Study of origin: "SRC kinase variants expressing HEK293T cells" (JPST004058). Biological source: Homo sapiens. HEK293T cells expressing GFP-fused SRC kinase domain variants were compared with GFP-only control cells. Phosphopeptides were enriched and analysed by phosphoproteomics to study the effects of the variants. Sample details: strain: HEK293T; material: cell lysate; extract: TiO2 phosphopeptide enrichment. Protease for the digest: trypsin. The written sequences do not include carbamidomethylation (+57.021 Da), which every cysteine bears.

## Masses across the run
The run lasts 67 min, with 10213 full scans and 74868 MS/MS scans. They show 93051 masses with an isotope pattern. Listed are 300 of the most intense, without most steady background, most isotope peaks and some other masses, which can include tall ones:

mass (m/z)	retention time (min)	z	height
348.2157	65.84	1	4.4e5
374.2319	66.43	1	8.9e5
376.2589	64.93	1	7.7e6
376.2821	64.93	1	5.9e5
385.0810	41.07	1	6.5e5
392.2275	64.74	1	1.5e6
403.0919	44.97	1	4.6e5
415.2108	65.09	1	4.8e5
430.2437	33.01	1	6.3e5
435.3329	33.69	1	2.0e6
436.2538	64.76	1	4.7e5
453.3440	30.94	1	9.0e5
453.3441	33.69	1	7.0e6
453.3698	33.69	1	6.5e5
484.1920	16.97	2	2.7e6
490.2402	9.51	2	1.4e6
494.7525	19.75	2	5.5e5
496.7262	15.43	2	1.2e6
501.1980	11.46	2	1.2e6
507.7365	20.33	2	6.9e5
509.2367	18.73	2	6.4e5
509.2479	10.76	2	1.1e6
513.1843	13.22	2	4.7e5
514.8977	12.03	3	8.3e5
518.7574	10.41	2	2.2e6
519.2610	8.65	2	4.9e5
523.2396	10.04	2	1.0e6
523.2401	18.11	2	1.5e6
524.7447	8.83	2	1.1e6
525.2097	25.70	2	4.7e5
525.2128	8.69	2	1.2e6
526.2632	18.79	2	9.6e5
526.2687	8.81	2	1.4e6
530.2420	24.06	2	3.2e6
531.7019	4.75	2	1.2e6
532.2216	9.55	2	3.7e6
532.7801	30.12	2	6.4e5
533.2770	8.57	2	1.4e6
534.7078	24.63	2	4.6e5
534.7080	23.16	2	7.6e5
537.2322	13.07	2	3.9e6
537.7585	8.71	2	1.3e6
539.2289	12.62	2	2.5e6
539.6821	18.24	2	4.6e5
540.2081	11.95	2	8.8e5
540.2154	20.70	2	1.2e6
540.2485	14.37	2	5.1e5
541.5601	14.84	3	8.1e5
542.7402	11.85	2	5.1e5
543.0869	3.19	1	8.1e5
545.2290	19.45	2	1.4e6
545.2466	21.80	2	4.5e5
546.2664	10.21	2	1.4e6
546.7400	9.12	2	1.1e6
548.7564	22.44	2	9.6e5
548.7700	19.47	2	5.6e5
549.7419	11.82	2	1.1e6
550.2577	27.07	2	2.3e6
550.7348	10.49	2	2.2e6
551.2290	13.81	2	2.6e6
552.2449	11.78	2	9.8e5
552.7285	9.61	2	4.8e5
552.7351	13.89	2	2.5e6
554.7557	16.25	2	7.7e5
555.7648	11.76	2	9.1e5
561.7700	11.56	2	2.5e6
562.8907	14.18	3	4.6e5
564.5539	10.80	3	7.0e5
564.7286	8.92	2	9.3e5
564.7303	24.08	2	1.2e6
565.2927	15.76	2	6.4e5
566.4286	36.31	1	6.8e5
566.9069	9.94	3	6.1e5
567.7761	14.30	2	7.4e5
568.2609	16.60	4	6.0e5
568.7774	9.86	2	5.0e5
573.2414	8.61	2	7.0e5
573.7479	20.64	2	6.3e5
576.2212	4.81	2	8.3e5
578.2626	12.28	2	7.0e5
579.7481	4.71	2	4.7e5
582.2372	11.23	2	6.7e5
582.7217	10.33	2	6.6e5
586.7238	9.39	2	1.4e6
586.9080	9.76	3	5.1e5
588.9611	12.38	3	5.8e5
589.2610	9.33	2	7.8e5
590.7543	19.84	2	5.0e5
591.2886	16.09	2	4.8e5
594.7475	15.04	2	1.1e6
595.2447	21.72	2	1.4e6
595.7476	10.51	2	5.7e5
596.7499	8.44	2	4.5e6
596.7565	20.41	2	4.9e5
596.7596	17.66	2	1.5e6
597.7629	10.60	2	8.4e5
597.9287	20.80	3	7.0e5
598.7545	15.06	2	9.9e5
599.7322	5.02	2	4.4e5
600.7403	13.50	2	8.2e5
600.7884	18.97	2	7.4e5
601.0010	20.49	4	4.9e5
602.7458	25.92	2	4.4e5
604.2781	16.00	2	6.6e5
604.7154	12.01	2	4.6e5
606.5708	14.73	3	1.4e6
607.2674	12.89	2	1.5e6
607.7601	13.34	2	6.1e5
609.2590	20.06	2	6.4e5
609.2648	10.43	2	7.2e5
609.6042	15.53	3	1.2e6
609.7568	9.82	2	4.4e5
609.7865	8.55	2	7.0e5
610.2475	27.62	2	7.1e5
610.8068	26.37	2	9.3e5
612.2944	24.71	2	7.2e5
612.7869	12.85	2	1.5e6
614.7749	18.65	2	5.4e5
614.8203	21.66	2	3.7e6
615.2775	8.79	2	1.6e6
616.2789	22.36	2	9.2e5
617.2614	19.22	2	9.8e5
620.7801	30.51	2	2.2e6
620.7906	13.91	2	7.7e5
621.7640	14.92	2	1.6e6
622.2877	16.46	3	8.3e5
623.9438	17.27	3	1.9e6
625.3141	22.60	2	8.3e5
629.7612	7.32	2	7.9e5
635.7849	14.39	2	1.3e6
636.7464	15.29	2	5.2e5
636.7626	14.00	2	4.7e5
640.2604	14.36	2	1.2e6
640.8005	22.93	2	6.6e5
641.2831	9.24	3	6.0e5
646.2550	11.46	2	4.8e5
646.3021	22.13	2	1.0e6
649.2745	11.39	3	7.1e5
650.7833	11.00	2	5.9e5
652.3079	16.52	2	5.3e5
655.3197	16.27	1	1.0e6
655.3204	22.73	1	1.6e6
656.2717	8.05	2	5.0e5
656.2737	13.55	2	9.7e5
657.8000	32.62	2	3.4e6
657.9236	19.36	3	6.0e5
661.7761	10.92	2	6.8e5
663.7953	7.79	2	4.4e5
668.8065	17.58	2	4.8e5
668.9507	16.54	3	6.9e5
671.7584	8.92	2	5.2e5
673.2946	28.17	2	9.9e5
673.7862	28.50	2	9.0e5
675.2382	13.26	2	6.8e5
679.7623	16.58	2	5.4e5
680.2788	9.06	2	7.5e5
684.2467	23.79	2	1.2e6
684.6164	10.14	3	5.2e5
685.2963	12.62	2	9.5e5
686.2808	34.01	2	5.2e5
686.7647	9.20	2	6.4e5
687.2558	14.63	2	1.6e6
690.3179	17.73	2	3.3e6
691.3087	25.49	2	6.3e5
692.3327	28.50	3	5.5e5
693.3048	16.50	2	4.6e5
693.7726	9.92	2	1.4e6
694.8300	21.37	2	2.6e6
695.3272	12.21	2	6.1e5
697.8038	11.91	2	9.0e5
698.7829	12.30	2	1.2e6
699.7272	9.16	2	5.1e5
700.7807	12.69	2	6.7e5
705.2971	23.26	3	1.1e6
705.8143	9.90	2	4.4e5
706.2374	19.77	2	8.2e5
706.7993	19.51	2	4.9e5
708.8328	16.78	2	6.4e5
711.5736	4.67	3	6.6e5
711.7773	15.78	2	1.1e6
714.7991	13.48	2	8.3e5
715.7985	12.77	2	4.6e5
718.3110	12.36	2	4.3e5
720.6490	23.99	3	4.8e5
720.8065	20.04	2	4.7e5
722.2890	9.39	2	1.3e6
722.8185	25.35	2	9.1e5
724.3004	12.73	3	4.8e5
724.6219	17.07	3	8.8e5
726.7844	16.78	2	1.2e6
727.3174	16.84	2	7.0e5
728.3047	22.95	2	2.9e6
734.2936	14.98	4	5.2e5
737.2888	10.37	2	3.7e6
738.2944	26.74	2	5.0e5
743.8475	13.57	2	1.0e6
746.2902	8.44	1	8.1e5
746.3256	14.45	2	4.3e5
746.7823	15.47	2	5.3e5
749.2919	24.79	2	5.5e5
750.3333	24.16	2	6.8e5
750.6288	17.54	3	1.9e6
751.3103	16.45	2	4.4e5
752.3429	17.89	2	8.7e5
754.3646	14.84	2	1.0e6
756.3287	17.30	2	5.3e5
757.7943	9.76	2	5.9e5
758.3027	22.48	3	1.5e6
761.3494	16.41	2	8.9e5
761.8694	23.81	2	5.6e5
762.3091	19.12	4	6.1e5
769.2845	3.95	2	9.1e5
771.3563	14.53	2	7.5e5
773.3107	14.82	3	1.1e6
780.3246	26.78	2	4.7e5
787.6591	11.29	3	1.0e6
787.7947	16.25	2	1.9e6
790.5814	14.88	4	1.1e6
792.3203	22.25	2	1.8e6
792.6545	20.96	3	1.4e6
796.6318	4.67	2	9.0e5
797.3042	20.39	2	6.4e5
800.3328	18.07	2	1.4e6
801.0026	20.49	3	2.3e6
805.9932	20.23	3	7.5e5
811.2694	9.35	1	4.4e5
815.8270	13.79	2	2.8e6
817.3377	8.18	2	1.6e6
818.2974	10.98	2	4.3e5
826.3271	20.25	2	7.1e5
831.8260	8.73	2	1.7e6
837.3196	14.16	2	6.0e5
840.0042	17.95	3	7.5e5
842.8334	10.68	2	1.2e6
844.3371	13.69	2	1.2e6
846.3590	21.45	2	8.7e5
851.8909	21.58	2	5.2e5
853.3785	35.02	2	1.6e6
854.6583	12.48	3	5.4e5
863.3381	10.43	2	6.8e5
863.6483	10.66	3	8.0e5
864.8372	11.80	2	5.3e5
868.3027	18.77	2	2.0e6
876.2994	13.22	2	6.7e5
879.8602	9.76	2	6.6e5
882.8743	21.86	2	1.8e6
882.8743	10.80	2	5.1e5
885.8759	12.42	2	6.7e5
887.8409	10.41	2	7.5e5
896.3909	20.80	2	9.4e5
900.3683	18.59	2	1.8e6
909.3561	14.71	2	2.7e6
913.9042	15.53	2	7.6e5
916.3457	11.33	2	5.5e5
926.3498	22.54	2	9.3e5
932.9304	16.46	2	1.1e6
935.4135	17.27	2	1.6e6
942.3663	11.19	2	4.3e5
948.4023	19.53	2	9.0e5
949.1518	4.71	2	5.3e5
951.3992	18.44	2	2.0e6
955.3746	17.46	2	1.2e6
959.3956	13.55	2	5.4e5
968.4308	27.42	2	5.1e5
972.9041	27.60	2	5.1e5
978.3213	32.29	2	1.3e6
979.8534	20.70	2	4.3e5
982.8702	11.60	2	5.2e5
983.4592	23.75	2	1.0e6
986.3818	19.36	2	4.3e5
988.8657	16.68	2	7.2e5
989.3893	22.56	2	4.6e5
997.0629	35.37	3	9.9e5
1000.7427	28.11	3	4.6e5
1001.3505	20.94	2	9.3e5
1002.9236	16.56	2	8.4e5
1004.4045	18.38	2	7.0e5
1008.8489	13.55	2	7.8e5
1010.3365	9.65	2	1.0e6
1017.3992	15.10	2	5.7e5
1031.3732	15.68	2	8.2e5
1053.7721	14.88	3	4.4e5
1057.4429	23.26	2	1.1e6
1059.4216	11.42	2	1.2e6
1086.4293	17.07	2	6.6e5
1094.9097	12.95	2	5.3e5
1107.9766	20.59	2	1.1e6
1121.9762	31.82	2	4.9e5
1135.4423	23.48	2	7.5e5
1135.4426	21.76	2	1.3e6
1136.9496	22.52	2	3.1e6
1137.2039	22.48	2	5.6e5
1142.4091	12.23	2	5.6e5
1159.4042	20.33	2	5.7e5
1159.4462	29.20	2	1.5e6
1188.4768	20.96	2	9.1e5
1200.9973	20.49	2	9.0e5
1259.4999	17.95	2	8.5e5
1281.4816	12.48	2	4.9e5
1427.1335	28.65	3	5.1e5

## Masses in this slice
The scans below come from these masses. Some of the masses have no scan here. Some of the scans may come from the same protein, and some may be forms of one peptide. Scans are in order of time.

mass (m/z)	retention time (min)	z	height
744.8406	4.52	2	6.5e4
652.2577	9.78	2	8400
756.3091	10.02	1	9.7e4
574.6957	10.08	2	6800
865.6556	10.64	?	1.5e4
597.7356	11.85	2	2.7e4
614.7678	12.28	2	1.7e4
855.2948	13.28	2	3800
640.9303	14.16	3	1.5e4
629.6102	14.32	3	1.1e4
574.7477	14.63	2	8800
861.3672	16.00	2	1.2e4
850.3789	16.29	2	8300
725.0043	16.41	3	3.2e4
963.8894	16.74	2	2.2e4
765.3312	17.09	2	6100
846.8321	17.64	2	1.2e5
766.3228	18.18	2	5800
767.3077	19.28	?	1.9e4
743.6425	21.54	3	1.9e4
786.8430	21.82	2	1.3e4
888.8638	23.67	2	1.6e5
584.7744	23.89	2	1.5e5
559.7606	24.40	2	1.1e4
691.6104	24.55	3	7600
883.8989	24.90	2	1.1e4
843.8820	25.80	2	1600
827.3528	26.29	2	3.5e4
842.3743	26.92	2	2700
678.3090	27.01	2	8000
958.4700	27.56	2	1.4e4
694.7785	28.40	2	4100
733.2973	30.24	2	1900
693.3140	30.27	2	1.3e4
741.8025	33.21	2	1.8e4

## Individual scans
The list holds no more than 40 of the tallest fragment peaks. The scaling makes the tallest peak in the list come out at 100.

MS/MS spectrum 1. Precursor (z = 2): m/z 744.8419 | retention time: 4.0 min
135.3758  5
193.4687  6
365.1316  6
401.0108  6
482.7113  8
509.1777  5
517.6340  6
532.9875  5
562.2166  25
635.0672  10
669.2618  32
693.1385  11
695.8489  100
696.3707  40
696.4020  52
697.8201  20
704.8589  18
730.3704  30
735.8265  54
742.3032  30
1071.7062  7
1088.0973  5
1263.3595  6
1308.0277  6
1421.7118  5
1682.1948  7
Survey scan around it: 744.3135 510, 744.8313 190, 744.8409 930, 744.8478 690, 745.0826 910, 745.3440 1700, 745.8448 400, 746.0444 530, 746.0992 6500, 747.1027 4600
Peak identities: none made
Leading candidate: none found

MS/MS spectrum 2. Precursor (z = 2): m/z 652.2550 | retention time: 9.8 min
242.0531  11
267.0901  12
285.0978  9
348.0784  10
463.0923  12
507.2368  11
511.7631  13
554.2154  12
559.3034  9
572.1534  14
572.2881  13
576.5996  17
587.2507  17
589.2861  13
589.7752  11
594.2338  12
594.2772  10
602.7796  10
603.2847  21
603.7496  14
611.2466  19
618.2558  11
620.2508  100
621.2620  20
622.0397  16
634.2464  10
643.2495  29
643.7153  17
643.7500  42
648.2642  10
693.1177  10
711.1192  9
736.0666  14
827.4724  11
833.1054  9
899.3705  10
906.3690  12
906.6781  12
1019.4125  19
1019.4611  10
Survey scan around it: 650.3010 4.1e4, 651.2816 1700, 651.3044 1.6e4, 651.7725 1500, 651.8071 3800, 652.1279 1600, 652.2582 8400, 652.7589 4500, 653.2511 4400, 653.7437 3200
Peak identities:
* 1019.4125 = y8+
* 285.0978 = b2+ +HM[+15.9949]
* 267.0901 = b2-H2O+
* 643.2495 = prec-H2O++
* 643.7500 = prec-NH3++
Leading candidate: HM[+15.9949]IY[+79.9663]EESGNK (about even); HM[+15.9949]IYEES[+79.9663]GNK (less likely)
These differ only in where the modification sits.

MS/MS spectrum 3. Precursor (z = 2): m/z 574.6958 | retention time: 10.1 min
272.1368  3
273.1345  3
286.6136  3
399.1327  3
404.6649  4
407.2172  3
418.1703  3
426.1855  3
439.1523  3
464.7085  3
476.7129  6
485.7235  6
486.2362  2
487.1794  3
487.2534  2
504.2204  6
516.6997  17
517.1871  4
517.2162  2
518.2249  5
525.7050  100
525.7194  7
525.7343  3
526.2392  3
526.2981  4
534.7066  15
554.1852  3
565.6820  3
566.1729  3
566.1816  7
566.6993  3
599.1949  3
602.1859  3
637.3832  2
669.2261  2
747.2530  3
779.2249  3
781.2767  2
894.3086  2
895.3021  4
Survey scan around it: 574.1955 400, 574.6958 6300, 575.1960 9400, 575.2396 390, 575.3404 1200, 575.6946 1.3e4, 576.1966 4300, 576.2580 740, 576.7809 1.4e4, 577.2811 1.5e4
Peak identities:
* 272.1368 = b2+ +RD
* 602.1859 = b4+ +YS[+79.9663]
* 894.3086 = y6-H3PO4+
* 418.1703 = b3-NH3+
* 504.2204 = b4-H3PO4+
* 747.2530 = b5-H3PO4+
* 525.7050 = prec-H3PO4++
* 565.6820 = prec-H2O++
* 566.1816 = prec-NH3++
Leading candidate: RDYS[+79.9663]Y[+79.9663]ER (highly likely)

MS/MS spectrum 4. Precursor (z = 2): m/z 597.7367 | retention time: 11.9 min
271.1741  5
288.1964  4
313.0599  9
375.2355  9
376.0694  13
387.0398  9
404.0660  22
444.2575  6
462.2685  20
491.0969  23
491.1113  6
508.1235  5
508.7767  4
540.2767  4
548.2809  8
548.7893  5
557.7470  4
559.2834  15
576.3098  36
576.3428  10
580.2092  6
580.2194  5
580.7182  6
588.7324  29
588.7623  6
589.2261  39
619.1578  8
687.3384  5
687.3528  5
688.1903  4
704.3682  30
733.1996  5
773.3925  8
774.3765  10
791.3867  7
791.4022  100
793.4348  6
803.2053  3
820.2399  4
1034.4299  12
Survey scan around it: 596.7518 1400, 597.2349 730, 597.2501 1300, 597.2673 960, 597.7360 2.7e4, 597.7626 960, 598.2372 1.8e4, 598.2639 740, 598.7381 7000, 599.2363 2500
Peak identities:
* 375.2355 = y3+ +SLR
* 462.2685 = y4+ +S
* 576.3098 = y5+ +N
* 704.3682 = y6+ +Q
* 791.4022 = y7+ +S
* 1034.4299 = y8+ +Y[+79.9663]
* 404.0660 = b2+ +CY[+79.9663]
* 491.0969 = b3+ +S
* 619.1578 = b4+ +Q
* 733.1996 = b5+ +N
* 820.2399 = b6+ +S
* 271.1741 = y2-NH3+
* 444.2575 = y4-H2O+
* 559.2834 = y5-NH3+
* 687.3384 = y6-NH3+
* 773.3925 = y7-H2O+
* 774.3765 = y7-NH3+
* 803.2053 = b6-NH3+
* 376.0694 = a2+
* 588.7324 = prec-H2O++
* 589.2261 = prec-NH3++
Leading candidate: CY[+79.9663]SQNSSLR (almost certain)

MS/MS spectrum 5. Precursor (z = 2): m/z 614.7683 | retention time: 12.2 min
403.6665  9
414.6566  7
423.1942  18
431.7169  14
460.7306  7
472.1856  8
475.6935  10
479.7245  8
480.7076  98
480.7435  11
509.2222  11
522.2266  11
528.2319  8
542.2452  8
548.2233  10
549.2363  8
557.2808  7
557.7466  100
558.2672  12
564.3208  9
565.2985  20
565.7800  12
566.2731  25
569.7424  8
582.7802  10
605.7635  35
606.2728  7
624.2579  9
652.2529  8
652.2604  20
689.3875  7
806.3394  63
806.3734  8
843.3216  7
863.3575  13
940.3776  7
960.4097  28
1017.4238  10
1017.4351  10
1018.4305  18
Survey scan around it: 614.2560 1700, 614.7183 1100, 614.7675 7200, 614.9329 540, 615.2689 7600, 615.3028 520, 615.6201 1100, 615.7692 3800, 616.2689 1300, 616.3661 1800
Peak identities:
* 652.2604 = y4+
* 806.3394 = y6+ +PG
* 403.6665 = y6++
* 863.3575 = y7+ +G
* 960.4097 = y8+ +P
* 480.7076 = y8++
* 1017.4351 = y9+ +G
* 509.2222 = y9++
* 557.7466 = y10++ +P
* 423.1942 = b6+
* 549.2363 = y10-NH3++
* 565.7800 = prec-H3PO4++
* 605.7635 = prec-H2O++
Leading candidate: GGPGPGPGPY[+79.9663]HR (almost certain)

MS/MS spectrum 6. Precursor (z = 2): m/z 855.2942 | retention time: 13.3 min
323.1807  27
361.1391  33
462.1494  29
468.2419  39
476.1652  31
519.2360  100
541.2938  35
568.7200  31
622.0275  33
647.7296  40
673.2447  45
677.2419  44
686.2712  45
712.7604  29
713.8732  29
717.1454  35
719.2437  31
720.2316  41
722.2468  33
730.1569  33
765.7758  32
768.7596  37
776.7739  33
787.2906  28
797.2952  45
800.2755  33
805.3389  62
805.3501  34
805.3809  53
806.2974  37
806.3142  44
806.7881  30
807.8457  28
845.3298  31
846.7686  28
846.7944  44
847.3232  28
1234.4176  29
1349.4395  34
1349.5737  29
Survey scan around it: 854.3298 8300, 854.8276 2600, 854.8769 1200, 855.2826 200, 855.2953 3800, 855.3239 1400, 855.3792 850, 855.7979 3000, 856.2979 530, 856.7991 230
Peak identities:
* 519.2360 = y4+
* 787.2906 = y6+ +TS[+79.9663]
* 1234.4176 = y10+
* 1349.4395 = y11+ +D
* 361.1391 = b4+
* 476.1652 = b5+ +D
* 568.7200 = y10-H3PO4++
* 806.2974 = prec-H3PO4++
* 846.7686 = prec-NH3++
Leading candidate: SDASDMNSDTS[+79.9663]PSCR (more likely than not); SDASDMNSDT[+79.9663]SPSCR (less likely)
These differ only in where the modification sits.

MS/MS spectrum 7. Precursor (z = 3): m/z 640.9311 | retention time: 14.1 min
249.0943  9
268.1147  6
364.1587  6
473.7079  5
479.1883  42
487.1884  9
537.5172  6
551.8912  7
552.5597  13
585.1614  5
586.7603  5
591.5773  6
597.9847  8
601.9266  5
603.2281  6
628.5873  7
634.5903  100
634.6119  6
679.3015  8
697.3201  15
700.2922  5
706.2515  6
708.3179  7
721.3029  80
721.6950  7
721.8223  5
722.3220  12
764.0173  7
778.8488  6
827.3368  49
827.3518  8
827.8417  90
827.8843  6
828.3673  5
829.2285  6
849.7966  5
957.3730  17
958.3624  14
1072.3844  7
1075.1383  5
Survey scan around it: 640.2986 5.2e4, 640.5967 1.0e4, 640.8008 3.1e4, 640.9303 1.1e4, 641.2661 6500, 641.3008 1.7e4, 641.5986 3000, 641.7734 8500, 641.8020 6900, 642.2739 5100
Peak identities:
* 487.1884 = y3+ +Y[+79.9663]PK
* 957.3730 = y7+
* 1072.3844 = y8+ +D
* 721.3029 = y12++
* 827.3368 = y14++ +PD
* 551.8912 = y14+++
* 364.1587 = b3+ +EHP
* 479.1883 = b4+ +D
* 249.0943 = b2-H2O+
* 473.7079 = b9-NH3++
* 634.5903 = prec-H2O+++
* 585.1614 = internal EDY[+79.9663]P
* 827.8417 = y14++ iso1
Leading candidate: EHPDPGSKDPEEDY[+79.9663]PK isolated at M+1 (highly likely)

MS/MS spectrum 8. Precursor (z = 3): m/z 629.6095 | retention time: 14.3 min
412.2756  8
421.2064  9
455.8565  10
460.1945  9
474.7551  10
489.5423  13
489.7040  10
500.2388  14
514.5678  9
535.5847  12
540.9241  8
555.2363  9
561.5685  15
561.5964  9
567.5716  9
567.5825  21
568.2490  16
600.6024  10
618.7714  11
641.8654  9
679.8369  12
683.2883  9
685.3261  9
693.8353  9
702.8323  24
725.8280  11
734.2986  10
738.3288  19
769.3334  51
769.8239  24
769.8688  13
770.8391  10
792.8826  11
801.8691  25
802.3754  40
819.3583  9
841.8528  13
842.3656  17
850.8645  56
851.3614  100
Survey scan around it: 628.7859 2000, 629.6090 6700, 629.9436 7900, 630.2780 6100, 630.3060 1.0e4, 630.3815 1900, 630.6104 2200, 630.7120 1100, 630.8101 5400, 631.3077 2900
Peak identities:
* 683.2883 = y11++
* 769.3334 = y13++ +AT
* 850.8645 = y14++ +Y
* 600.6024 = y15+++ +V
* 421.2064 = b4+
* 489.7040 = b9++
* 474.7551 = y8-H3PO4++
* 801.8691 = y14-H3PO4++
* 841.8528 = y14-H2O++
* 842.3656 = y14-NH3++
* 802.3754 = y14-H3PO4++ iso1
* 851.3614 = y14++ iso1
Leading candidate: SVYATM[+15.9949]GDHENRS[+79.9663]PVK (highly likely)

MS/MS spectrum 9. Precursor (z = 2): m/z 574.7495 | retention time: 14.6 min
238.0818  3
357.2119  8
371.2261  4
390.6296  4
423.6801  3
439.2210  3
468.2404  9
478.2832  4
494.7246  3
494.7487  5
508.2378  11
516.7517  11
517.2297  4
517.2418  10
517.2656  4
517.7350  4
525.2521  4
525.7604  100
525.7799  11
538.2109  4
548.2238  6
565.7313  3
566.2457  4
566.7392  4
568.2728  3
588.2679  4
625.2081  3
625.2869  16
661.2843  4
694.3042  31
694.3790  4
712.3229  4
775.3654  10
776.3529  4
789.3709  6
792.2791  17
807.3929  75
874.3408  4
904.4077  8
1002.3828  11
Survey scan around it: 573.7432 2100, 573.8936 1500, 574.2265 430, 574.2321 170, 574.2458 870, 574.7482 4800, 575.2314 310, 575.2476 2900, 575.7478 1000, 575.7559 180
Peak identities:
* 439.2210 = y3+ +YEK
* 625.2869 = y5+ +GE
* 792.2791 = y6+ +S[+79.9663]
* 517.2297 = y8++ +KL
* 357.2119 = b3+ +DKL
* 1002.3828 = b8+
* 694.3042 = y6-H3PO4+
* 807.3929 = y7-H3PO4+
* 468.2404 = y8-H3PO4++
* 508.2378 = y8-H2O++
* 775.3654 = b7-H3PO4+
* 904.4077 = b8-H3PO4+
* 525.7604 = prec-H3PO4++
* 565.7313 = prec-H2O++
* 517.7350 = y8++ iso1
Leading candidate: DKLS[+79.9663]GEYEK (almost certain)

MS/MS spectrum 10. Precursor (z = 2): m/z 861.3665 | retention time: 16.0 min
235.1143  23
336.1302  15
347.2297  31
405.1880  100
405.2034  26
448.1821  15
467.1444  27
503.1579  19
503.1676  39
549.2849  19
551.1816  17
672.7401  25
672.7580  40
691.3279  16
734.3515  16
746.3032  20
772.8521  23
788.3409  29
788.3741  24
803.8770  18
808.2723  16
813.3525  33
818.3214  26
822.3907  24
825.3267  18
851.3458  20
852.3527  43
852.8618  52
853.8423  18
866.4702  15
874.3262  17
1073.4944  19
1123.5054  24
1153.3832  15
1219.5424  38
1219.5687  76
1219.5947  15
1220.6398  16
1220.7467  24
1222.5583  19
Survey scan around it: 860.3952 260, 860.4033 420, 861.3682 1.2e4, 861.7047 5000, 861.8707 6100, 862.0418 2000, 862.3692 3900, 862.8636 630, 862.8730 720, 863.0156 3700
Peak identities:
* 347.2297 = y3+ +LSK
* 549.2849 = y5+ +SD
* 1219.5687 = y11+
* 235.1143 = b2+ +PH
* 503.1676 = b4+ +S[+79.9663]T
* 825.3267 = b7+ +PPQ
* 405.1880 = b4-H3PO4+
* 852.3527 = prec-H2O++
* 852.8618 = prec-NH3++
Leading candidate: PHS[+79.9663]TPPQSCTSDLSK (less likely); PHST[+79.9663]PPQSCTSDLSK (less likely)
These differ only in where the modification sits.

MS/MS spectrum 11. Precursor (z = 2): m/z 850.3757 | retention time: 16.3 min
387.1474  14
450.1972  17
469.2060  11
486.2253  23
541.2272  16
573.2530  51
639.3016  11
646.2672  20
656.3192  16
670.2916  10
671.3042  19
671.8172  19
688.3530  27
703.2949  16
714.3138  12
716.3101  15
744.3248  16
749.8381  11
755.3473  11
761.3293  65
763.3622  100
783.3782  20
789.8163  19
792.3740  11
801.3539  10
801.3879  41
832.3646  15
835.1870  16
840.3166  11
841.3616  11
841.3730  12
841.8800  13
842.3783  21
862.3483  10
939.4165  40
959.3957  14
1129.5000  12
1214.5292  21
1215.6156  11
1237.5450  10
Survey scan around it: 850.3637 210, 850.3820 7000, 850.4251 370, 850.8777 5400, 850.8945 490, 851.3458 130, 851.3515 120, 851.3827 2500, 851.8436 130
Peak identities:
* 842.3783 = y8+
* 939.4165 = y9+ +P
* 1214.5292 = y12+ +SST
* 387.1474 = b4+
* 486.2253 = b5+ +V
* 573.2530 = b6+ +S
* 761.3293 = b8+ +ST
* 1215.6156 = y13-H3PO4+
* 801.3879 = prec-H3PO4++
* 841.3730 = prec-H2O++
* 841.8800 = prec-H2O++ iso1
Leading candidate: PSDSVSSTPAATS[+79.9663]TPSK (less likely); PSDSVSSTPAATSTPS[+79.9663]K (less likely); PSDSVSSTPAATST[+79.9663]PSK (less likely); PSDSVSSTPAAT[+79.9663]STPSK (less likely)
These differ only in where the modification sits.

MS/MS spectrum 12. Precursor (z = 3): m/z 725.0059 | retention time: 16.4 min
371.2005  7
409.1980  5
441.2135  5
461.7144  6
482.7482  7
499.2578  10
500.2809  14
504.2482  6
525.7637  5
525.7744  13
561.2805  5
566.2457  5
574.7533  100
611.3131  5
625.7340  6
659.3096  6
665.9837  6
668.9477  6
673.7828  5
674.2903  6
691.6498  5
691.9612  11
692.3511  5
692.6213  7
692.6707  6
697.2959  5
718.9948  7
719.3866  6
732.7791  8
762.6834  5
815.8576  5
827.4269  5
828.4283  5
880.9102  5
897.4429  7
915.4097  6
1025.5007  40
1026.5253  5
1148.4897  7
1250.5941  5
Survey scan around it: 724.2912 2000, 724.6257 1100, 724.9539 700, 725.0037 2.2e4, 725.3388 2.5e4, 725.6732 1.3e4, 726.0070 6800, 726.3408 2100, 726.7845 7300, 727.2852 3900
Peak identities: none made
Leading candidate: unknown

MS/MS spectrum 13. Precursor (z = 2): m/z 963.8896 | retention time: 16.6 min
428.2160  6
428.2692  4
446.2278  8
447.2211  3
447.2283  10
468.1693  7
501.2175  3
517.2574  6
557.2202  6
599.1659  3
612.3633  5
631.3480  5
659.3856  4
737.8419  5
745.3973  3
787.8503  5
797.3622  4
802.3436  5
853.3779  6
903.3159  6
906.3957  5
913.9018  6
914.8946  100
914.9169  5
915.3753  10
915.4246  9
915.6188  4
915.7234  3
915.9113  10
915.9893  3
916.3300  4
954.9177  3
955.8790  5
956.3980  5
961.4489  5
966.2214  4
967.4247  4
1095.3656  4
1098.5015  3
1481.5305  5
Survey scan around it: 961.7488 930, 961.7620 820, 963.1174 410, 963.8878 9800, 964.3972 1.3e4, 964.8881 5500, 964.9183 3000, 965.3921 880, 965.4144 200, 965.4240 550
Peak identities:
* 446.2278 = y4+
* 517.2574 = y5+ +A
* 961.4489 = y9+
* 1098.5015 = y10+ +H
* 599.1659 = b6+
* 1095.3656 = b10+
* 1481.5305 = b14+
* 428.2160 = y4-H2O+
* 914.8946 = prec-H3PO4++
Leading candidate: GS[+79.9663]ETGSETHESDLAPSDK (less likely); GSETGS[+79.9663]ETHESDLAPSDK (less likely); GSET[+79.9663]GSETHESDLAPSDK (less likely); GSETGSET[+79.9663]HESDLAPSDK (less likely)
These differ only in where the modification sits.

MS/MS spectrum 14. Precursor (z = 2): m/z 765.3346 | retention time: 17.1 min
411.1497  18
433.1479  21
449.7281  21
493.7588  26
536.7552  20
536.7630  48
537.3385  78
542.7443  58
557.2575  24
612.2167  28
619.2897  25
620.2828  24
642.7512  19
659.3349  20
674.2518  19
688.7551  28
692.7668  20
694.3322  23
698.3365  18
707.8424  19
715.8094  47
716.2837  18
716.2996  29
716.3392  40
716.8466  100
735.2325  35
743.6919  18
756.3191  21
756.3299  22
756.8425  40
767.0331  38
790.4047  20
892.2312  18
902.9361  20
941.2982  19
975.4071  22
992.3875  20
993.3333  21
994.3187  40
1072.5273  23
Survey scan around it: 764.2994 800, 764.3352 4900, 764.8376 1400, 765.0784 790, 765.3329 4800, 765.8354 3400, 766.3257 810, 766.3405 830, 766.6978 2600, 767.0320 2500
Peak identities:
* 537.3385 = y5+
* 735.2325 = b6+
* 993.3333 = b8+ +EE
* 642.7512 = b11++ +PPP
* 992.3875 = b9-H3PO4+
* 716.3392 = prec-H3PO4++
* 756.3191 = prec-H2O++
Leading candidate: HT[+79.9663]SAEEEEPPPVK (about even); HTS[+79.9663]AEEEEPPPVK (less likely)
These differ only in where the modification sits.

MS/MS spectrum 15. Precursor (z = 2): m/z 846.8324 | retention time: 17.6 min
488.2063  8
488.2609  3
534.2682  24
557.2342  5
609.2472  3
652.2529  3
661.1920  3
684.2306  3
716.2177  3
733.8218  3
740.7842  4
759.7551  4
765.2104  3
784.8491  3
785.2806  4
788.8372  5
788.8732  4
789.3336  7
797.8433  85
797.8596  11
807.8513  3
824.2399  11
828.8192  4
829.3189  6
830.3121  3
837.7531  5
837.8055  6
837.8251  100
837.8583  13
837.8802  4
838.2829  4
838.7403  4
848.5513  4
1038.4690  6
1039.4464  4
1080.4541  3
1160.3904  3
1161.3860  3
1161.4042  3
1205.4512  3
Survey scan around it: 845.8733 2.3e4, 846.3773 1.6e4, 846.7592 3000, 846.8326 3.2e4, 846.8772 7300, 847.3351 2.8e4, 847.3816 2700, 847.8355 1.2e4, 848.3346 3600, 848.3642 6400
Peak identities:
* 534.2682 = y4+
* 830.3121 = y6+ +S[+79.9663]E
* 1205.4512 = y11+
* 488.2063 = b4+
* 557.2342 = b5-H2O+
* 797.8433 = prec-H3PO4++
* 837.8251 = prec-H2O++
Leading candidate: ERSDSGGSSS[+79.9663]EPFDR (less likely); ERSDS[+79.9663]GGSSSEPFDR (less likely); ERSDSGGS[+79.9663]SSEPFDR (less likely); ERSDSGGSS[+79.9663]SEPFDR (less likely)
These differ only in where the modification sits.

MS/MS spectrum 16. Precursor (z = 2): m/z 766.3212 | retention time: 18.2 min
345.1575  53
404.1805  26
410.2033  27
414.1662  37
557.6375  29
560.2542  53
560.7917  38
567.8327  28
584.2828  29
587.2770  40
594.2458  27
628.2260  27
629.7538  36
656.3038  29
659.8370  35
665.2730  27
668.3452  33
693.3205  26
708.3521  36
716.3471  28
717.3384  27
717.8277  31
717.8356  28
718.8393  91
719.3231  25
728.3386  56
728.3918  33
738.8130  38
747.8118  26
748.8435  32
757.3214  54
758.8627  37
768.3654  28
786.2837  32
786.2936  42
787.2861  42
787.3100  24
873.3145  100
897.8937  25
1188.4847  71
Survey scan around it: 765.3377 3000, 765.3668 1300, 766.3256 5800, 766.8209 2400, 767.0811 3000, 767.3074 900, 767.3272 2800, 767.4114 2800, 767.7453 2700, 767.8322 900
Peak identities:
* 786.2837 = y7+
* 873.3145 = y8+ +S
* 594.2458 = y12++
* 629.7538 = y13++ +A
* 665.2730 = y14++ +A
* 345.1575 = b4+
* 560.2542 = b7+ +GGT
* 728.3386 = b9-H2O+
* 717.3384 = prec-H3PO4++
* 757.3214 = prec-H2O++
* 717.8356 = prec-H3PO4++ iso1
Leading candidate: MAAAGGTVSGPS[+79.9663]SACK (less likely); MAAAGGTVSGPSS[+79.9663]ACK (less likely)
These differ only in where the modification sits.

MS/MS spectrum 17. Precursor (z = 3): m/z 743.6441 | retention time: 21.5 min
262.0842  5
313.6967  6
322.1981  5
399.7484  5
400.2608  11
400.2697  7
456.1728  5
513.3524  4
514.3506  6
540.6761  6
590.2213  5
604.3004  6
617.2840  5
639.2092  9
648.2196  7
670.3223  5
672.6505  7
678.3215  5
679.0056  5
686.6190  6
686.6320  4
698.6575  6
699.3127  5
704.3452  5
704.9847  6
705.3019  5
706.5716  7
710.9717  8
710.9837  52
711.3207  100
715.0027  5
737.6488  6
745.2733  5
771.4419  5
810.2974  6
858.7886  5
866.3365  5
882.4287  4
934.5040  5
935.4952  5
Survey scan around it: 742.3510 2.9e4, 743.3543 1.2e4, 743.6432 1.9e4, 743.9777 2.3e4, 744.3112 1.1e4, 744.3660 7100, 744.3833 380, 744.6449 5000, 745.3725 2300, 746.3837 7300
Peak identities:
* 400.2697 = y3+ +PKR
* 513.3524 = y4+ +I
* 771.4419 = y6+ +EE
* 934.5040 = y7+ +Y
* 604.3004 = y10++ +GSE
* 648.2196 = b11++
* 858.7886 = b14++ +YEE
* 639.2092 = b11-H2O++
* 745.2733 = b13-H3PO4++
* 866.3365 = b15-H3PO4++
* 710.9837 = prec-H3PO4+++
* 737.6488 = prec-H2O+++
* 711.3207 = prec-H3PO4+++ iso1
Leading candidate: TAS[+79.9663]ETRS[+79.9663]EGSEYEEIPKR (less likely); T[+79.9663]AS[+79.9663]ETRSEGSEYEEIPKR (less likely); T[+79.9663]ASETRS[+79.9663]EGSEYEEIPKR (less likely); TASET[+79.9663]RS[+79.9663]EGSEYEEIPKR (less likely)
These differ only in where the modification sits.

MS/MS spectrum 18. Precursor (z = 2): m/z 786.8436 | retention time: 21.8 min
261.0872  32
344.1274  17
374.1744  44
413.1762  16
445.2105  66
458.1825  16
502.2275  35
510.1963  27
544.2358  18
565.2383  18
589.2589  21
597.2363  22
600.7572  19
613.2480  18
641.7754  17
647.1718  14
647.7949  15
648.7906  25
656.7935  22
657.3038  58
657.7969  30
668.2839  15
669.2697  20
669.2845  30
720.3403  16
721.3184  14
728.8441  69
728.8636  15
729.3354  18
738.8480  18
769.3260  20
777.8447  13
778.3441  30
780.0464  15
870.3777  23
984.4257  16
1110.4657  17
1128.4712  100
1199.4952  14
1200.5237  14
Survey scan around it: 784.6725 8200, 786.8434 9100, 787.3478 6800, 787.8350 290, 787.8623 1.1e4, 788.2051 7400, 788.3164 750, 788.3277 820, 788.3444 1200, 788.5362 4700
Peak identities:
* 597.2363 = y5+
* 668.2839 = y6+ +A
* 769.3260 = y7+ +T
* 870.3777 = y8+ +T
* 984.4257 = y9+ +N
* 1128.4712 = y11+ +GS
* 1199.4952 = y12+ +A
* 656.7935 = y13++ +L
* 721.3184 = y14++ +E
* 261.0872 = b2+ +ME
* 374.1744 = b3+ +L
* 445.2105 = b4+ +A
* 502.2275 = b5+ +G
* 589.2589 = b6+ +S
* 1110.4657 = y11-H2O+
* 647.7949 = y13-H2O++
* 777.8447 = prec-H2O++
Leading candidate: MELAGSNTTASS[+79.9663]PAR (highly likely); MELAGSNTTAS[+79.9663]SPAR (less likely)
These differ only in where the modification sits.

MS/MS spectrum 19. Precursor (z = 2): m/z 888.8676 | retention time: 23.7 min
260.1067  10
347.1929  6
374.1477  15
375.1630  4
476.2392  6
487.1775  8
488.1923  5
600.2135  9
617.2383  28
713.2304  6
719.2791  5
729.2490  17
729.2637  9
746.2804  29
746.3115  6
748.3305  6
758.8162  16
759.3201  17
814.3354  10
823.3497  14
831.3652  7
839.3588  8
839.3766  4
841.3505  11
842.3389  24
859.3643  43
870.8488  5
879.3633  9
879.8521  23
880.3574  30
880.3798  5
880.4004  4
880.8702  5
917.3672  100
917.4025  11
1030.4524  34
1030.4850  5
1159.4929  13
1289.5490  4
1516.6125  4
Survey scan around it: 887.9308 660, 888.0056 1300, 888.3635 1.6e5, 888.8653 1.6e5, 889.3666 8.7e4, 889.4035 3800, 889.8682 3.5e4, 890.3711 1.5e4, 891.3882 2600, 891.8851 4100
Peak identities:
* 746.3115 = b5+
* 917.3672 = b8+ +GGG
* 842.3389 = b7-H2O+
* 879.8521 = prec-H2O++
* 880.3574 = prec-NH3++
Leading candidate: [+42.0106]-M[+15.9949]WICPGGGGGGGGGGGGGDR (about even)

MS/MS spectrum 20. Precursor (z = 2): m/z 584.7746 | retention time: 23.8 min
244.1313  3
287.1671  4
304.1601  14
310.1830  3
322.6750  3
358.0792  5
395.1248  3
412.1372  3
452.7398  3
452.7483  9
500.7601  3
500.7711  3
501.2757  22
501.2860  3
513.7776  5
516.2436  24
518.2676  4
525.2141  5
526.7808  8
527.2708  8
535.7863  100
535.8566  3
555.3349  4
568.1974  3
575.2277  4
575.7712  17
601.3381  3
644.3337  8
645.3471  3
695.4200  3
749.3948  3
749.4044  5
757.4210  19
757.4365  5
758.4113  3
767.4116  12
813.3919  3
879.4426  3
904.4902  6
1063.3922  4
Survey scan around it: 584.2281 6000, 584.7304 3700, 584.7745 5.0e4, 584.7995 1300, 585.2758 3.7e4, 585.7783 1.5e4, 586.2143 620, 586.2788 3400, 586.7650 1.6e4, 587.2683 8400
Peak identities:
* 304.1601 = y2+ +ER
* 516.2436 = y4+ +PD
* 644.3337 = y5+ +K
* 322.6750 = y5++
* 757.4210 = y6+ +L
* 904.4902 = y7+ +F
* 452.7483 = y7++
* 501.2757 = y8++ +P
* 525.2141 = b4+
* 555.3349 = b5-H3PO4+
* 767.4116 = b7-H3PO4+
* 535.7863 = prec-H3PO4++
* 575.7712 = prec-H2O++
Leading candidate: S[+79.9663]PFLKPDER (almost certain)

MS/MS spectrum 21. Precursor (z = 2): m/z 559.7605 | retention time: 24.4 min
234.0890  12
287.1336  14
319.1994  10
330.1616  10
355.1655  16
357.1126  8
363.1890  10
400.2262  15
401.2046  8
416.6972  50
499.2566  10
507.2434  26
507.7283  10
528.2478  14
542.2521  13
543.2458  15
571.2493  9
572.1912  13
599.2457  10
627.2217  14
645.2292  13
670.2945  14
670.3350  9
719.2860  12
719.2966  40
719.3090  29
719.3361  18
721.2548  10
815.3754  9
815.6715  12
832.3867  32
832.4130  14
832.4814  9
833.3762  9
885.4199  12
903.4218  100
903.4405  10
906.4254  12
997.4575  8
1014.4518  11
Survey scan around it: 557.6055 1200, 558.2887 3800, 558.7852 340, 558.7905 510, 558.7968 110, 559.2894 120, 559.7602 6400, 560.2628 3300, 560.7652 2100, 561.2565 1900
Peak identities:
* 363.1890 = y3+ +ESK
* 719.2966 = y5+ +Y[+79.9663]L
* 832.3867 = y6+ +I
* 416.6972 = y6++
* 903.4218 = y7+ +A
* 287.1336 = b3+ +SQA
* 400.2262 = b4+ +I
* 885.4199 = y7-H2O+
* 1014.4518 = y8-NH3+
* 507.2434 = y8-H2O++
* 507.7283 = y8-NH3++
* 599.2457 = internal IY[+79.9663]LE
Leading candidate: SQAIY[+79.9663]LESK (almost certain)

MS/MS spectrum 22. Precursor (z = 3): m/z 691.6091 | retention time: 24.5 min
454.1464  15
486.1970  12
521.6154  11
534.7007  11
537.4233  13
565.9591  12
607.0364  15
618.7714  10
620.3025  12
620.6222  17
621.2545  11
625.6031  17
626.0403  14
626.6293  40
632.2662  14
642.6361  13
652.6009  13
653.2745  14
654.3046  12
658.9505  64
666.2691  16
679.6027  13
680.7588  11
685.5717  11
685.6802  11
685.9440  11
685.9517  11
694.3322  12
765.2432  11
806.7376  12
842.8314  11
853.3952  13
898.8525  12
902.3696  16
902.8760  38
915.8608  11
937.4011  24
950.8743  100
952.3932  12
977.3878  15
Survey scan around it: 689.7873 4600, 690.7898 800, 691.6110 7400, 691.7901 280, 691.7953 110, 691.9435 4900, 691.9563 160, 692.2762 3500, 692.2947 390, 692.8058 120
Peak identities:
* 842.8314 = y13++
* 950.8743 = y15++ +SE
* 898.8525 = y14-NH3++
* 937.4011 = y16-H3PO4++
* 977.3878 = y16-H2O++
* 902.3696 = b9-NH3+
* 534.7007 = b10-H2O++
* 680.7588 = b12-H3PO4++
* 658.9505 = prec-H3PO4+++
* 685.9440 = prec-NH3+++
Leading candidate: TASETRSEGS[+79.9663]EY[+79.9663]EEIPK (less likely); TASETRS[+79.9663]EGS[+79.9663]EYEEIPK (less likely); TASETRS[+79.9663]EGSEY[+79.9663]EEIPK (less likely); TASET[+79.9663]RSEGS[+79.9663]EYEEIPK (less likely)
These differ only in where the modification sits.

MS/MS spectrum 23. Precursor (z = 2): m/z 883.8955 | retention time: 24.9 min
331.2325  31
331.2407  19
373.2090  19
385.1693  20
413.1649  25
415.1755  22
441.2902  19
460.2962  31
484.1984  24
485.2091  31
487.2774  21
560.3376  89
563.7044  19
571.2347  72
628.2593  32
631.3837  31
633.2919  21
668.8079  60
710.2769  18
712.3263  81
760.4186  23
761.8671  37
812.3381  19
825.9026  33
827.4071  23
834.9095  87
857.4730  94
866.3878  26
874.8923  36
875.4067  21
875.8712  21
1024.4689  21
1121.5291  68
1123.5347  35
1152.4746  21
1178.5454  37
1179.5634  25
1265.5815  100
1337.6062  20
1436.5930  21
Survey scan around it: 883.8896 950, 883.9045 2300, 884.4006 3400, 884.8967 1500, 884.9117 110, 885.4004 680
Peak identities:
* 331.2325 = y3+ +LAK
* 560.3376 = y5+ +TQ
* 631.3837 = y6+ +A
* 760.4186 = y7+ +E
* 857.4730 = y8+ +P
* 1024.4689 = y9+ +S[+79.9663]
* 1121.5291 = y10+ +P
* 1178.5454 = y11+ +G
* 1265.5815 = y12+ +S
* 633.2919 = y12++
* 668.8079 = y13++ +A
* 712.3263 = y14++ +S
* 761.8671 = y15++ +V
* 413.1649 = b4-H2O+
* 484.1984 = b5-H2O+
* 571.2347 = b6-H2O+
* 628.2593 = b7-H2O+
* 812.3381 = b9-H3PO4+
* 834.9095 = prec-H3PO4++
* 874.8923 = prec-H2O++
Leading candidate: EDVSASGPS[+79.9663]PEATQLAK (almost certain)

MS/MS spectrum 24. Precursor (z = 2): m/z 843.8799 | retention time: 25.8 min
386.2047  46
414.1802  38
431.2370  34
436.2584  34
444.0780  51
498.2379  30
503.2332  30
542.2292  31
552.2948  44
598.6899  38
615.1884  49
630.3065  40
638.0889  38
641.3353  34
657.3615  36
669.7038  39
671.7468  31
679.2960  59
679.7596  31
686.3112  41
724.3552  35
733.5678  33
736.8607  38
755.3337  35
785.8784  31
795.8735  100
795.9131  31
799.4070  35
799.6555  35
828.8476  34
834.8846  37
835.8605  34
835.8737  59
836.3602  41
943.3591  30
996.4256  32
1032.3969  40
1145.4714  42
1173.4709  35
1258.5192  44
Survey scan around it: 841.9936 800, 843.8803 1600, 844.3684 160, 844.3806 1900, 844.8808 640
Peak identities:
* 657.3615 = b7+
* 834.8846 = prec-H2O++
Leading candidate: AASSLNLS[+79.9663]NGETESVK (about even); AASSLNLSNGETES[+79.9663]VK (less likely)
These differ only in where the modification sits.

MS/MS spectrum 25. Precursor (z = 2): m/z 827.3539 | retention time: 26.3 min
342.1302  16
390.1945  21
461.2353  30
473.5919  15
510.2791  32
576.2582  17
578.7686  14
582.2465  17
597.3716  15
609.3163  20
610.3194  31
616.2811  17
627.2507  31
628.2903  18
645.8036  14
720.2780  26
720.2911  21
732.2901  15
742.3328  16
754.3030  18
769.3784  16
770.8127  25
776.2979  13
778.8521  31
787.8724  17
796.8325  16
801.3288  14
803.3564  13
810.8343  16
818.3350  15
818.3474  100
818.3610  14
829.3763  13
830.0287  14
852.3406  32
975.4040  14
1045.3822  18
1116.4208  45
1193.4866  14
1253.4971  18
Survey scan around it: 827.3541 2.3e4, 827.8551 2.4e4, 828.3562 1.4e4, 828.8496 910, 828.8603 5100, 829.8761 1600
Peak identities:
* 390.1945 = y3+ +ENK
* 461.2353 = y4+ +A
* 576.2582 = y5+ +D
* 1045.3822 = y8+ +Y[+79.9663]PE
* 1116.4208 = y9+ +A
* 1253.4971 = y10+ +H
* 627.2507 = y10++
* 720.2911 = y11++ +W
* 770.8127 = y12++ +T
* 609.3163 = b5+
* 852.3406 = b6+ +Y[+79.9663]
* 1193.4866 = b9+ +PED
* 754.3030 = b12++ +AEN
* 818.3474 = prec-H2O++
* 342.1302 = internal PED
Leading candidate: LTWHAY[+79.9663]PEDAENK (almost certain)

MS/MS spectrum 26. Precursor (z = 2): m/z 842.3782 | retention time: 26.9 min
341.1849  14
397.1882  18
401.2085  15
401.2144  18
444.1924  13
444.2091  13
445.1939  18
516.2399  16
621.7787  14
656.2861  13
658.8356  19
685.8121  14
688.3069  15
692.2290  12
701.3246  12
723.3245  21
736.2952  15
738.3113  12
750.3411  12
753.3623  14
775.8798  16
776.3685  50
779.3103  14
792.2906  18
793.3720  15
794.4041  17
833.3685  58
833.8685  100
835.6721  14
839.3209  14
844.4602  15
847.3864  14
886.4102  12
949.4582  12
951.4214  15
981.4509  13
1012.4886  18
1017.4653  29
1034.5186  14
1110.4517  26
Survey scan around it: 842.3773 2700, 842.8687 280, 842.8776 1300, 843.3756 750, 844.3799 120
Peak identities:
* 401.2144 = y3+ +PER
* 736.2952 = y6+ +S[+79.9663]PA
* 1110.4517 = y10+
* 685.8121 = y12++ +FL
* 847.3864 = b8+
* 1012.4886 = y10-H3PO4+
* 444.1924 = b4-NH3+
* 701.3246 = b7-NH3+
* 1017.4653 = b10-H3PO4+
* 793.3720 = prec-H3PO4++
* 833.3685 = prec-H2O++
* 833.8685 = prec-NH3++
Leading candidate: QGQFLGSETS[+79.9663]PAPER (highly likely)

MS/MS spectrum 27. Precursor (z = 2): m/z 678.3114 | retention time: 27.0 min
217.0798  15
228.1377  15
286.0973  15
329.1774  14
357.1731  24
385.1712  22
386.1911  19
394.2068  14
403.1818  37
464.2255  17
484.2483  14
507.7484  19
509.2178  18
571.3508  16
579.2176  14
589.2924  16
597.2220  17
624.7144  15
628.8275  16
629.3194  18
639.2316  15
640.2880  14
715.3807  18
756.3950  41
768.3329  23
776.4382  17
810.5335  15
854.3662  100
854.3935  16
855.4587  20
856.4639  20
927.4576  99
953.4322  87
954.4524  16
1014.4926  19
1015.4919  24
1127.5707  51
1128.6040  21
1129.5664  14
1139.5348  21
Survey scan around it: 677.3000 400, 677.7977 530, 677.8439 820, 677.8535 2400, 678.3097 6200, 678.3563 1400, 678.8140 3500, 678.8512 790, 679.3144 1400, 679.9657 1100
Peak identities:
* 597.2220 = y5+
* 854.3662 = y8+ +SGL
* 953.4322 = y9+ +V
* 1139.5348 = y11+ +SV
* 217.0798 = b2+ +SE
* 403.1818 = b4+ +SV
* 579.2176 = y5-H2O+
* 756.3950 = y8-H3PO4+
* 855.4587 = y9-H3PO4+
* 385.1712 = b4-H2O+
* 629.3194 = prec-H3PO4++
* 856.4639 = y9-H3PO4+ iso1
Leading candidate: SESVVSGLDS[+79.9663]PAK (highly likely)

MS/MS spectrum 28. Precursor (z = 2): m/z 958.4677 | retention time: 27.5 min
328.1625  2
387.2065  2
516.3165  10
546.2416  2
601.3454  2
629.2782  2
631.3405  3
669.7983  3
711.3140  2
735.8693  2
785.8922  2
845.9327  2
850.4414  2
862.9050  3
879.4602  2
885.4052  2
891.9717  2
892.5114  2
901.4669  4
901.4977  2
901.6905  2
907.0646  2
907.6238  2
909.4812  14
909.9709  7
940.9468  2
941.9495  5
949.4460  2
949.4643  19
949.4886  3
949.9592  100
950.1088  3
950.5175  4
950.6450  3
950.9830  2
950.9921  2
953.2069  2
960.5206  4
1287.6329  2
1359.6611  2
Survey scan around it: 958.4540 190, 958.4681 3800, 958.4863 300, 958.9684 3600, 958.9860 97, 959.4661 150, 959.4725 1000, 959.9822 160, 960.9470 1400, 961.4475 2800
Peak identities:
* 516.3165 = y4+
* 1359.6611 = y11+
* 328.1625 = b3+ +QAQ
* 885.4052 = b15++
* 631.3405 = y11-H3PO4++
* 785.8922 = y13-H2O++
* 909.4812 = prec-H3PO4++
* 949.4643 = prec-H2O++
* 949.9592 = prec-NH3++
Leading candidate: QAQTQTS[+79.9663]PEHLVLQQK (more likely than not); QAQTQT[+79.9663]SPEHLVLQQK (less likely)
These differ only in where the modification sits.

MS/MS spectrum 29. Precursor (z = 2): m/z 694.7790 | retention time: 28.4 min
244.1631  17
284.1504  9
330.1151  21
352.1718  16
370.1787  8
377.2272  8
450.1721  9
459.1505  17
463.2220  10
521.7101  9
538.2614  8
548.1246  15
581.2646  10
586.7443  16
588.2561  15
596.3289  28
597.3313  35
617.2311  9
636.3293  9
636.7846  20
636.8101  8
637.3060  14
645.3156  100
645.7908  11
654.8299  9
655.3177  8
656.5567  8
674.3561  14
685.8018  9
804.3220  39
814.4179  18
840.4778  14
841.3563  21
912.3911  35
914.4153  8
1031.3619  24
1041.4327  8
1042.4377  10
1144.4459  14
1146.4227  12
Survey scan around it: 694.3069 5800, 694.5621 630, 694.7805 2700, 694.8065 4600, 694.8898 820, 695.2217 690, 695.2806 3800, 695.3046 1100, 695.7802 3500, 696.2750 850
Peak identities:
* 377.2272 = y3+ +MVK
* 674.3561 = y6+ +PEA
* 841.3563 = y7+ +S[+79.9663]
* 912.3911 = y8+ +A
* 1041.4327 = y9+ +E
* 586.7443 = y10++ +M
* 814.4179 = y8-H3PO4+
* 581.2646 = y11-H3PO4++
* 330.1151 = b3-H2O+
* 459.1505 = b4-H2O+
* 617.2311 = b6-H3PO4+
* 645.7908 = prec-H3PO4++
* 1042.4377 = y9+ iso1
Leading candidate: ESMEAS[+79.9663]PEAMVK (almost certain)

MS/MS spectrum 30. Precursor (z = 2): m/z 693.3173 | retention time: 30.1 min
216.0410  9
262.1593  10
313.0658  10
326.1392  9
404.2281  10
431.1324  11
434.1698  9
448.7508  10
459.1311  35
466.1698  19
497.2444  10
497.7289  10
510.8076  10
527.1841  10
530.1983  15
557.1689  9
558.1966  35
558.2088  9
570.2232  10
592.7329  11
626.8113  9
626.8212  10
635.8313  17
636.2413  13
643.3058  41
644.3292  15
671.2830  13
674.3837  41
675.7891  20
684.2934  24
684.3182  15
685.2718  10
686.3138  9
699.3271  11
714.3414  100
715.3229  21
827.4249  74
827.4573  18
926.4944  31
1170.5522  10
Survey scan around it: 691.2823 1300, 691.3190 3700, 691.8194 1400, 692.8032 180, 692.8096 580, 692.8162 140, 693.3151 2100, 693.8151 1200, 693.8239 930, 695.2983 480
Peak identities:
* 674.3837 = y6+
* 1170.5522 = y10+
* 644.3292 = prec-H3PO4++
* 684.3182 = prec-H2O++
Leading candidate: QSSS[+79.9663]EISLAVER (about even); QSS[+79.9663]SEISLAVER (less likely)
These differ only in where the modification sits.

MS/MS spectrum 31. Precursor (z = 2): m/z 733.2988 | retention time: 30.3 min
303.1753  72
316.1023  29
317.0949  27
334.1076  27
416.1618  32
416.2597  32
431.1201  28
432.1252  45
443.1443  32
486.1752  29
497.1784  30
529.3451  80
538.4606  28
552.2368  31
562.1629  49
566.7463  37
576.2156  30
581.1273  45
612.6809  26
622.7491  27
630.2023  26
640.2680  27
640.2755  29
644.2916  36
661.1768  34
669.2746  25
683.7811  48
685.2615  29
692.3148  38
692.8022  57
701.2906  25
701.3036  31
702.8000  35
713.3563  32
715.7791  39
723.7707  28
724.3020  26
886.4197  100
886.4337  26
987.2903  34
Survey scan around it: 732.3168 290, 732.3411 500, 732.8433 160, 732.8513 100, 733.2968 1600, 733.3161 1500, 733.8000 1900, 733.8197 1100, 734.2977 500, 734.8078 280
Peak identities:
* 303.1753 = y2+ +QR
* 416.2597 = y3+ +I
* 529.3451 = y4+ +I
* 886.4197 = y6+ +NY[+79.9663]
* 566.7463 = y8++ +DM
* 640.2680 = y9++ +M[+15.9949]
* 334.1076 = b3+ +EGM[+15.9949]
* 316.1023 = b3-H2O+
* 431.1201 = b4-H2O+
* 562.1629 = b5-H2O+
* 724.3020 = prec-H2O++
Leading candidate: EGM[+15.9949]DMNY[+79.9663]IIQR (highly likely); EGMDM[+15.9949]NY[+79.9663]IIQR (less likely)
These differ only in where the modification sits.

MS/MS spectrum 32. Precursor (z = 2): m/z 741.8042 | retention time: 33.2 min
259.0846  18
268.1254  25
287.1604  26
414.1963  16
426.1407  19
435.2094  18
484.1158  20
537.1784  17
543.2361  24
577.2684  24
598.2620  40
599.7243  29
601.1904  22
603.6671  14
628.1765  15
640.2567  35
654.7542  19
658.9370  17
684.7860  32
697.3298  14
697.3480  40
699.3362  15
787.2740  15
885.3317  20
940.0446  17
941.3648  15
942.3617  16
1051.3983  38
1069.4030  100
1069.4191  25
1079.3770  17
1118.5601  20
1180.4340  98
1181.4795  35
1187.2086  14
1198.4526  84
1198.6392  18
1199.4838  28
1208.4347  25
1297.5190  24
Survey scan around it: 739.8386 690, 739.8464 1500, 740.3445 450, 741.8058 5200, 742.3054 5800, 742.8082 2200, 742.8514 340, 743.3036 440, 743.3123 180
Peak identities:
* 435.2094 = y3+ +EMR
* 598.2620 = y4+ +Y
* 697.3298 = y5+ +V
* 1069.4030 = y7+ +EY[+79.9663]
* 1198.4526 = y8+ +E
* 599.7243 = y8++
* 1297.5190 = y9+ +V
* 684.7860 = y10++ +A
* 414.1963 = b4+
* 543.2361 = b5+ +E
* 885.3317 = b7+ +Y[+79.9663]V
* 1051.3983 = y7-H2O+
* 1180.4340 = y8-H2O+
* 640.2567 = y9-H2O++
* 268.1254 = b3-NH3+
* 601.1904 = internal VEEY[+79.9663]
Leading candidate: NAVEEY[+79.9663]VYEMR (almost certain)

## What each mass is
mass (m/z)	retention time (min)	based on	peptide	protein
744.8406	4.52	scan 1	unlabelled	-
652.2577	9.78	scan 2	HM[+15.9949]IY[+79.9663]EESGNK (uncertain)	MAP7D3, if the peptide is right
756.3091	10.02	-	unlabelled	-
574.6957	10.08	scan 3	RDYS[+79.9663]Y[+79.9663]ER	PRRC2A
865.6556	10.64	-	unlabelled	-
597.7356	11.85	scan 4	CY[+79.9663]SQNSSLR	ZNF768
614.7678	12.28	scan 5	GGPGPGPGPY[+79.9663]HR	PPP1R10
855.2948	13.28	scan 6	SDASDMNSDTS[+79.9663]PSCR (site uncertain)	PROSER2
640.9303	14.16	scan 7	EHPDPGSKDPEEDY[+79.9663]PK isolated at M+1	ASH2L
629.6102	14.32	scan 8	SVYATM[+15.9949]GDHENRS[+79.9663]PVK	SPEN
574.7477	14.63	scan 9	DKLS[+79.9663]GEYEK	HSPA4
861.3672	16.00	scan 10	PHS[+79.9663]TPPQSCTSDLSK (only a guess)	SPEN, if the peptide is right
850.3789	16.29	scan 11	PSDSVSSTPAATS[+79.9663]TPSK (only a guess)	CIZ1, if the peptide is right
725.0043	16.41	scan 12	unlabelled	-
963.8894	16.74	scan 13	GS[+79.9663]ETGSETHESDLAPSDK (site uncertain)	PRRC2A
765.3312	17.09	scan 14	HT[+79.9663]SAEEEEPPPVK (site uncertain)	NSD3
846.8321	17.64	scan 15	ERSDSGGSSS[+79.9663]EPFDR (only a guess)	PRRC2A, if the peptide is right
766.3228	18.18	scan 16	MAAAGGTVSGPS[+79.9663]SACK (only a guess)	HECTD1, if the peptide is right
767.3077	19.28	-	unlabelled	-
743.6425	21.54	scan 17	TAS[+79.9663]ETRS[+79.9663]EGSEYEEIPKR (only a guess)	PRRC2A, if the peptide is right
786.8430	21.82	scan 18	MELAGSNTTASS[+79.9663]PAR (site uncertain)	BAZ2A
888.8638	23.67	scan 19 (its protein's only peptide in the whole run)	[+42.0106]-M[+15.9949]WICPGGGGGGGGGGGGGDR (uncertain)	NOTCH2NLC, if the peptide is right (rests on one peptide)
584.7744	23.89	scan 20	S[+79.9663]PFLKPDER	SCAF1
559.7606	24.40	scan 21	SQAIY[+79.9663]LESK	SUDS3
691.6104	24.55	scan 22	TASETRSEGS[+79.9663]EY[+79.9663]EEIPK (only a guess)	PRRC2A, if the peptide is right
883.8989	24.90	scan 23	EDVSASGPS[+79.9663]PEATQLAK	SPEN
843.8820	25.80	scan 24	AASSLNLS[+79.9663]NGETESVK (only a guess)	MAP4K4, if the peptide is right
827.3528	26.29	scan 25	LTWHAY[+79.9663]PEDAENK	CBX5
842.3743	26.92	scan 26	QGQFLGSETS[+79.9663]PAPER	ITPKB
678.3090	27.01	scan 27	SESVVSGLDS[+79.9663]PAK	CIT
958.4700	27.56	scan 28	QAQTQTS[+79.9663]PEHLVLQQK (site uncertain)	CIZ1
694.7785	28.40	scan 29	ESMEAS[+79.9663]PEAMVK	MAP7D3
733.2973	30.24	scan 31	EGM[+15.9949]DMNY[+79.9663]IIQR (site uncertain)	SAP30BP
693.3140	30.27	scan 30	QSSS[+79.9663]EISLAVER (only a guess)	PRRC2A, if the peptide is right
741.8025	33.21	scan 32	NAVEEY[+79.9663]VYEMR	HSPA4

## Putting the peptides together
- Scans 3 and 13: 2 peptides of Protein PRRC2A (PRRC2A, P48634). These scans cover residues 1011-1017 and 1105-1122 of its 2157 residues. Scans 15, 17, 22 and 30 may belong here too.
- Scans 8 and 23: 2 peptides of Msx2-interacting protein (SPEN, Q96T58). These scans cover residues 1906-1921 and 2151-2167 of its 3664 residues. Scan 10 may belong here too.
- Scans 9 and 32: 2 peptides of Heat shock 70 kDa protein 4 (HSPA4, P34932). These scans cover residues 619-638 of its 840 residues.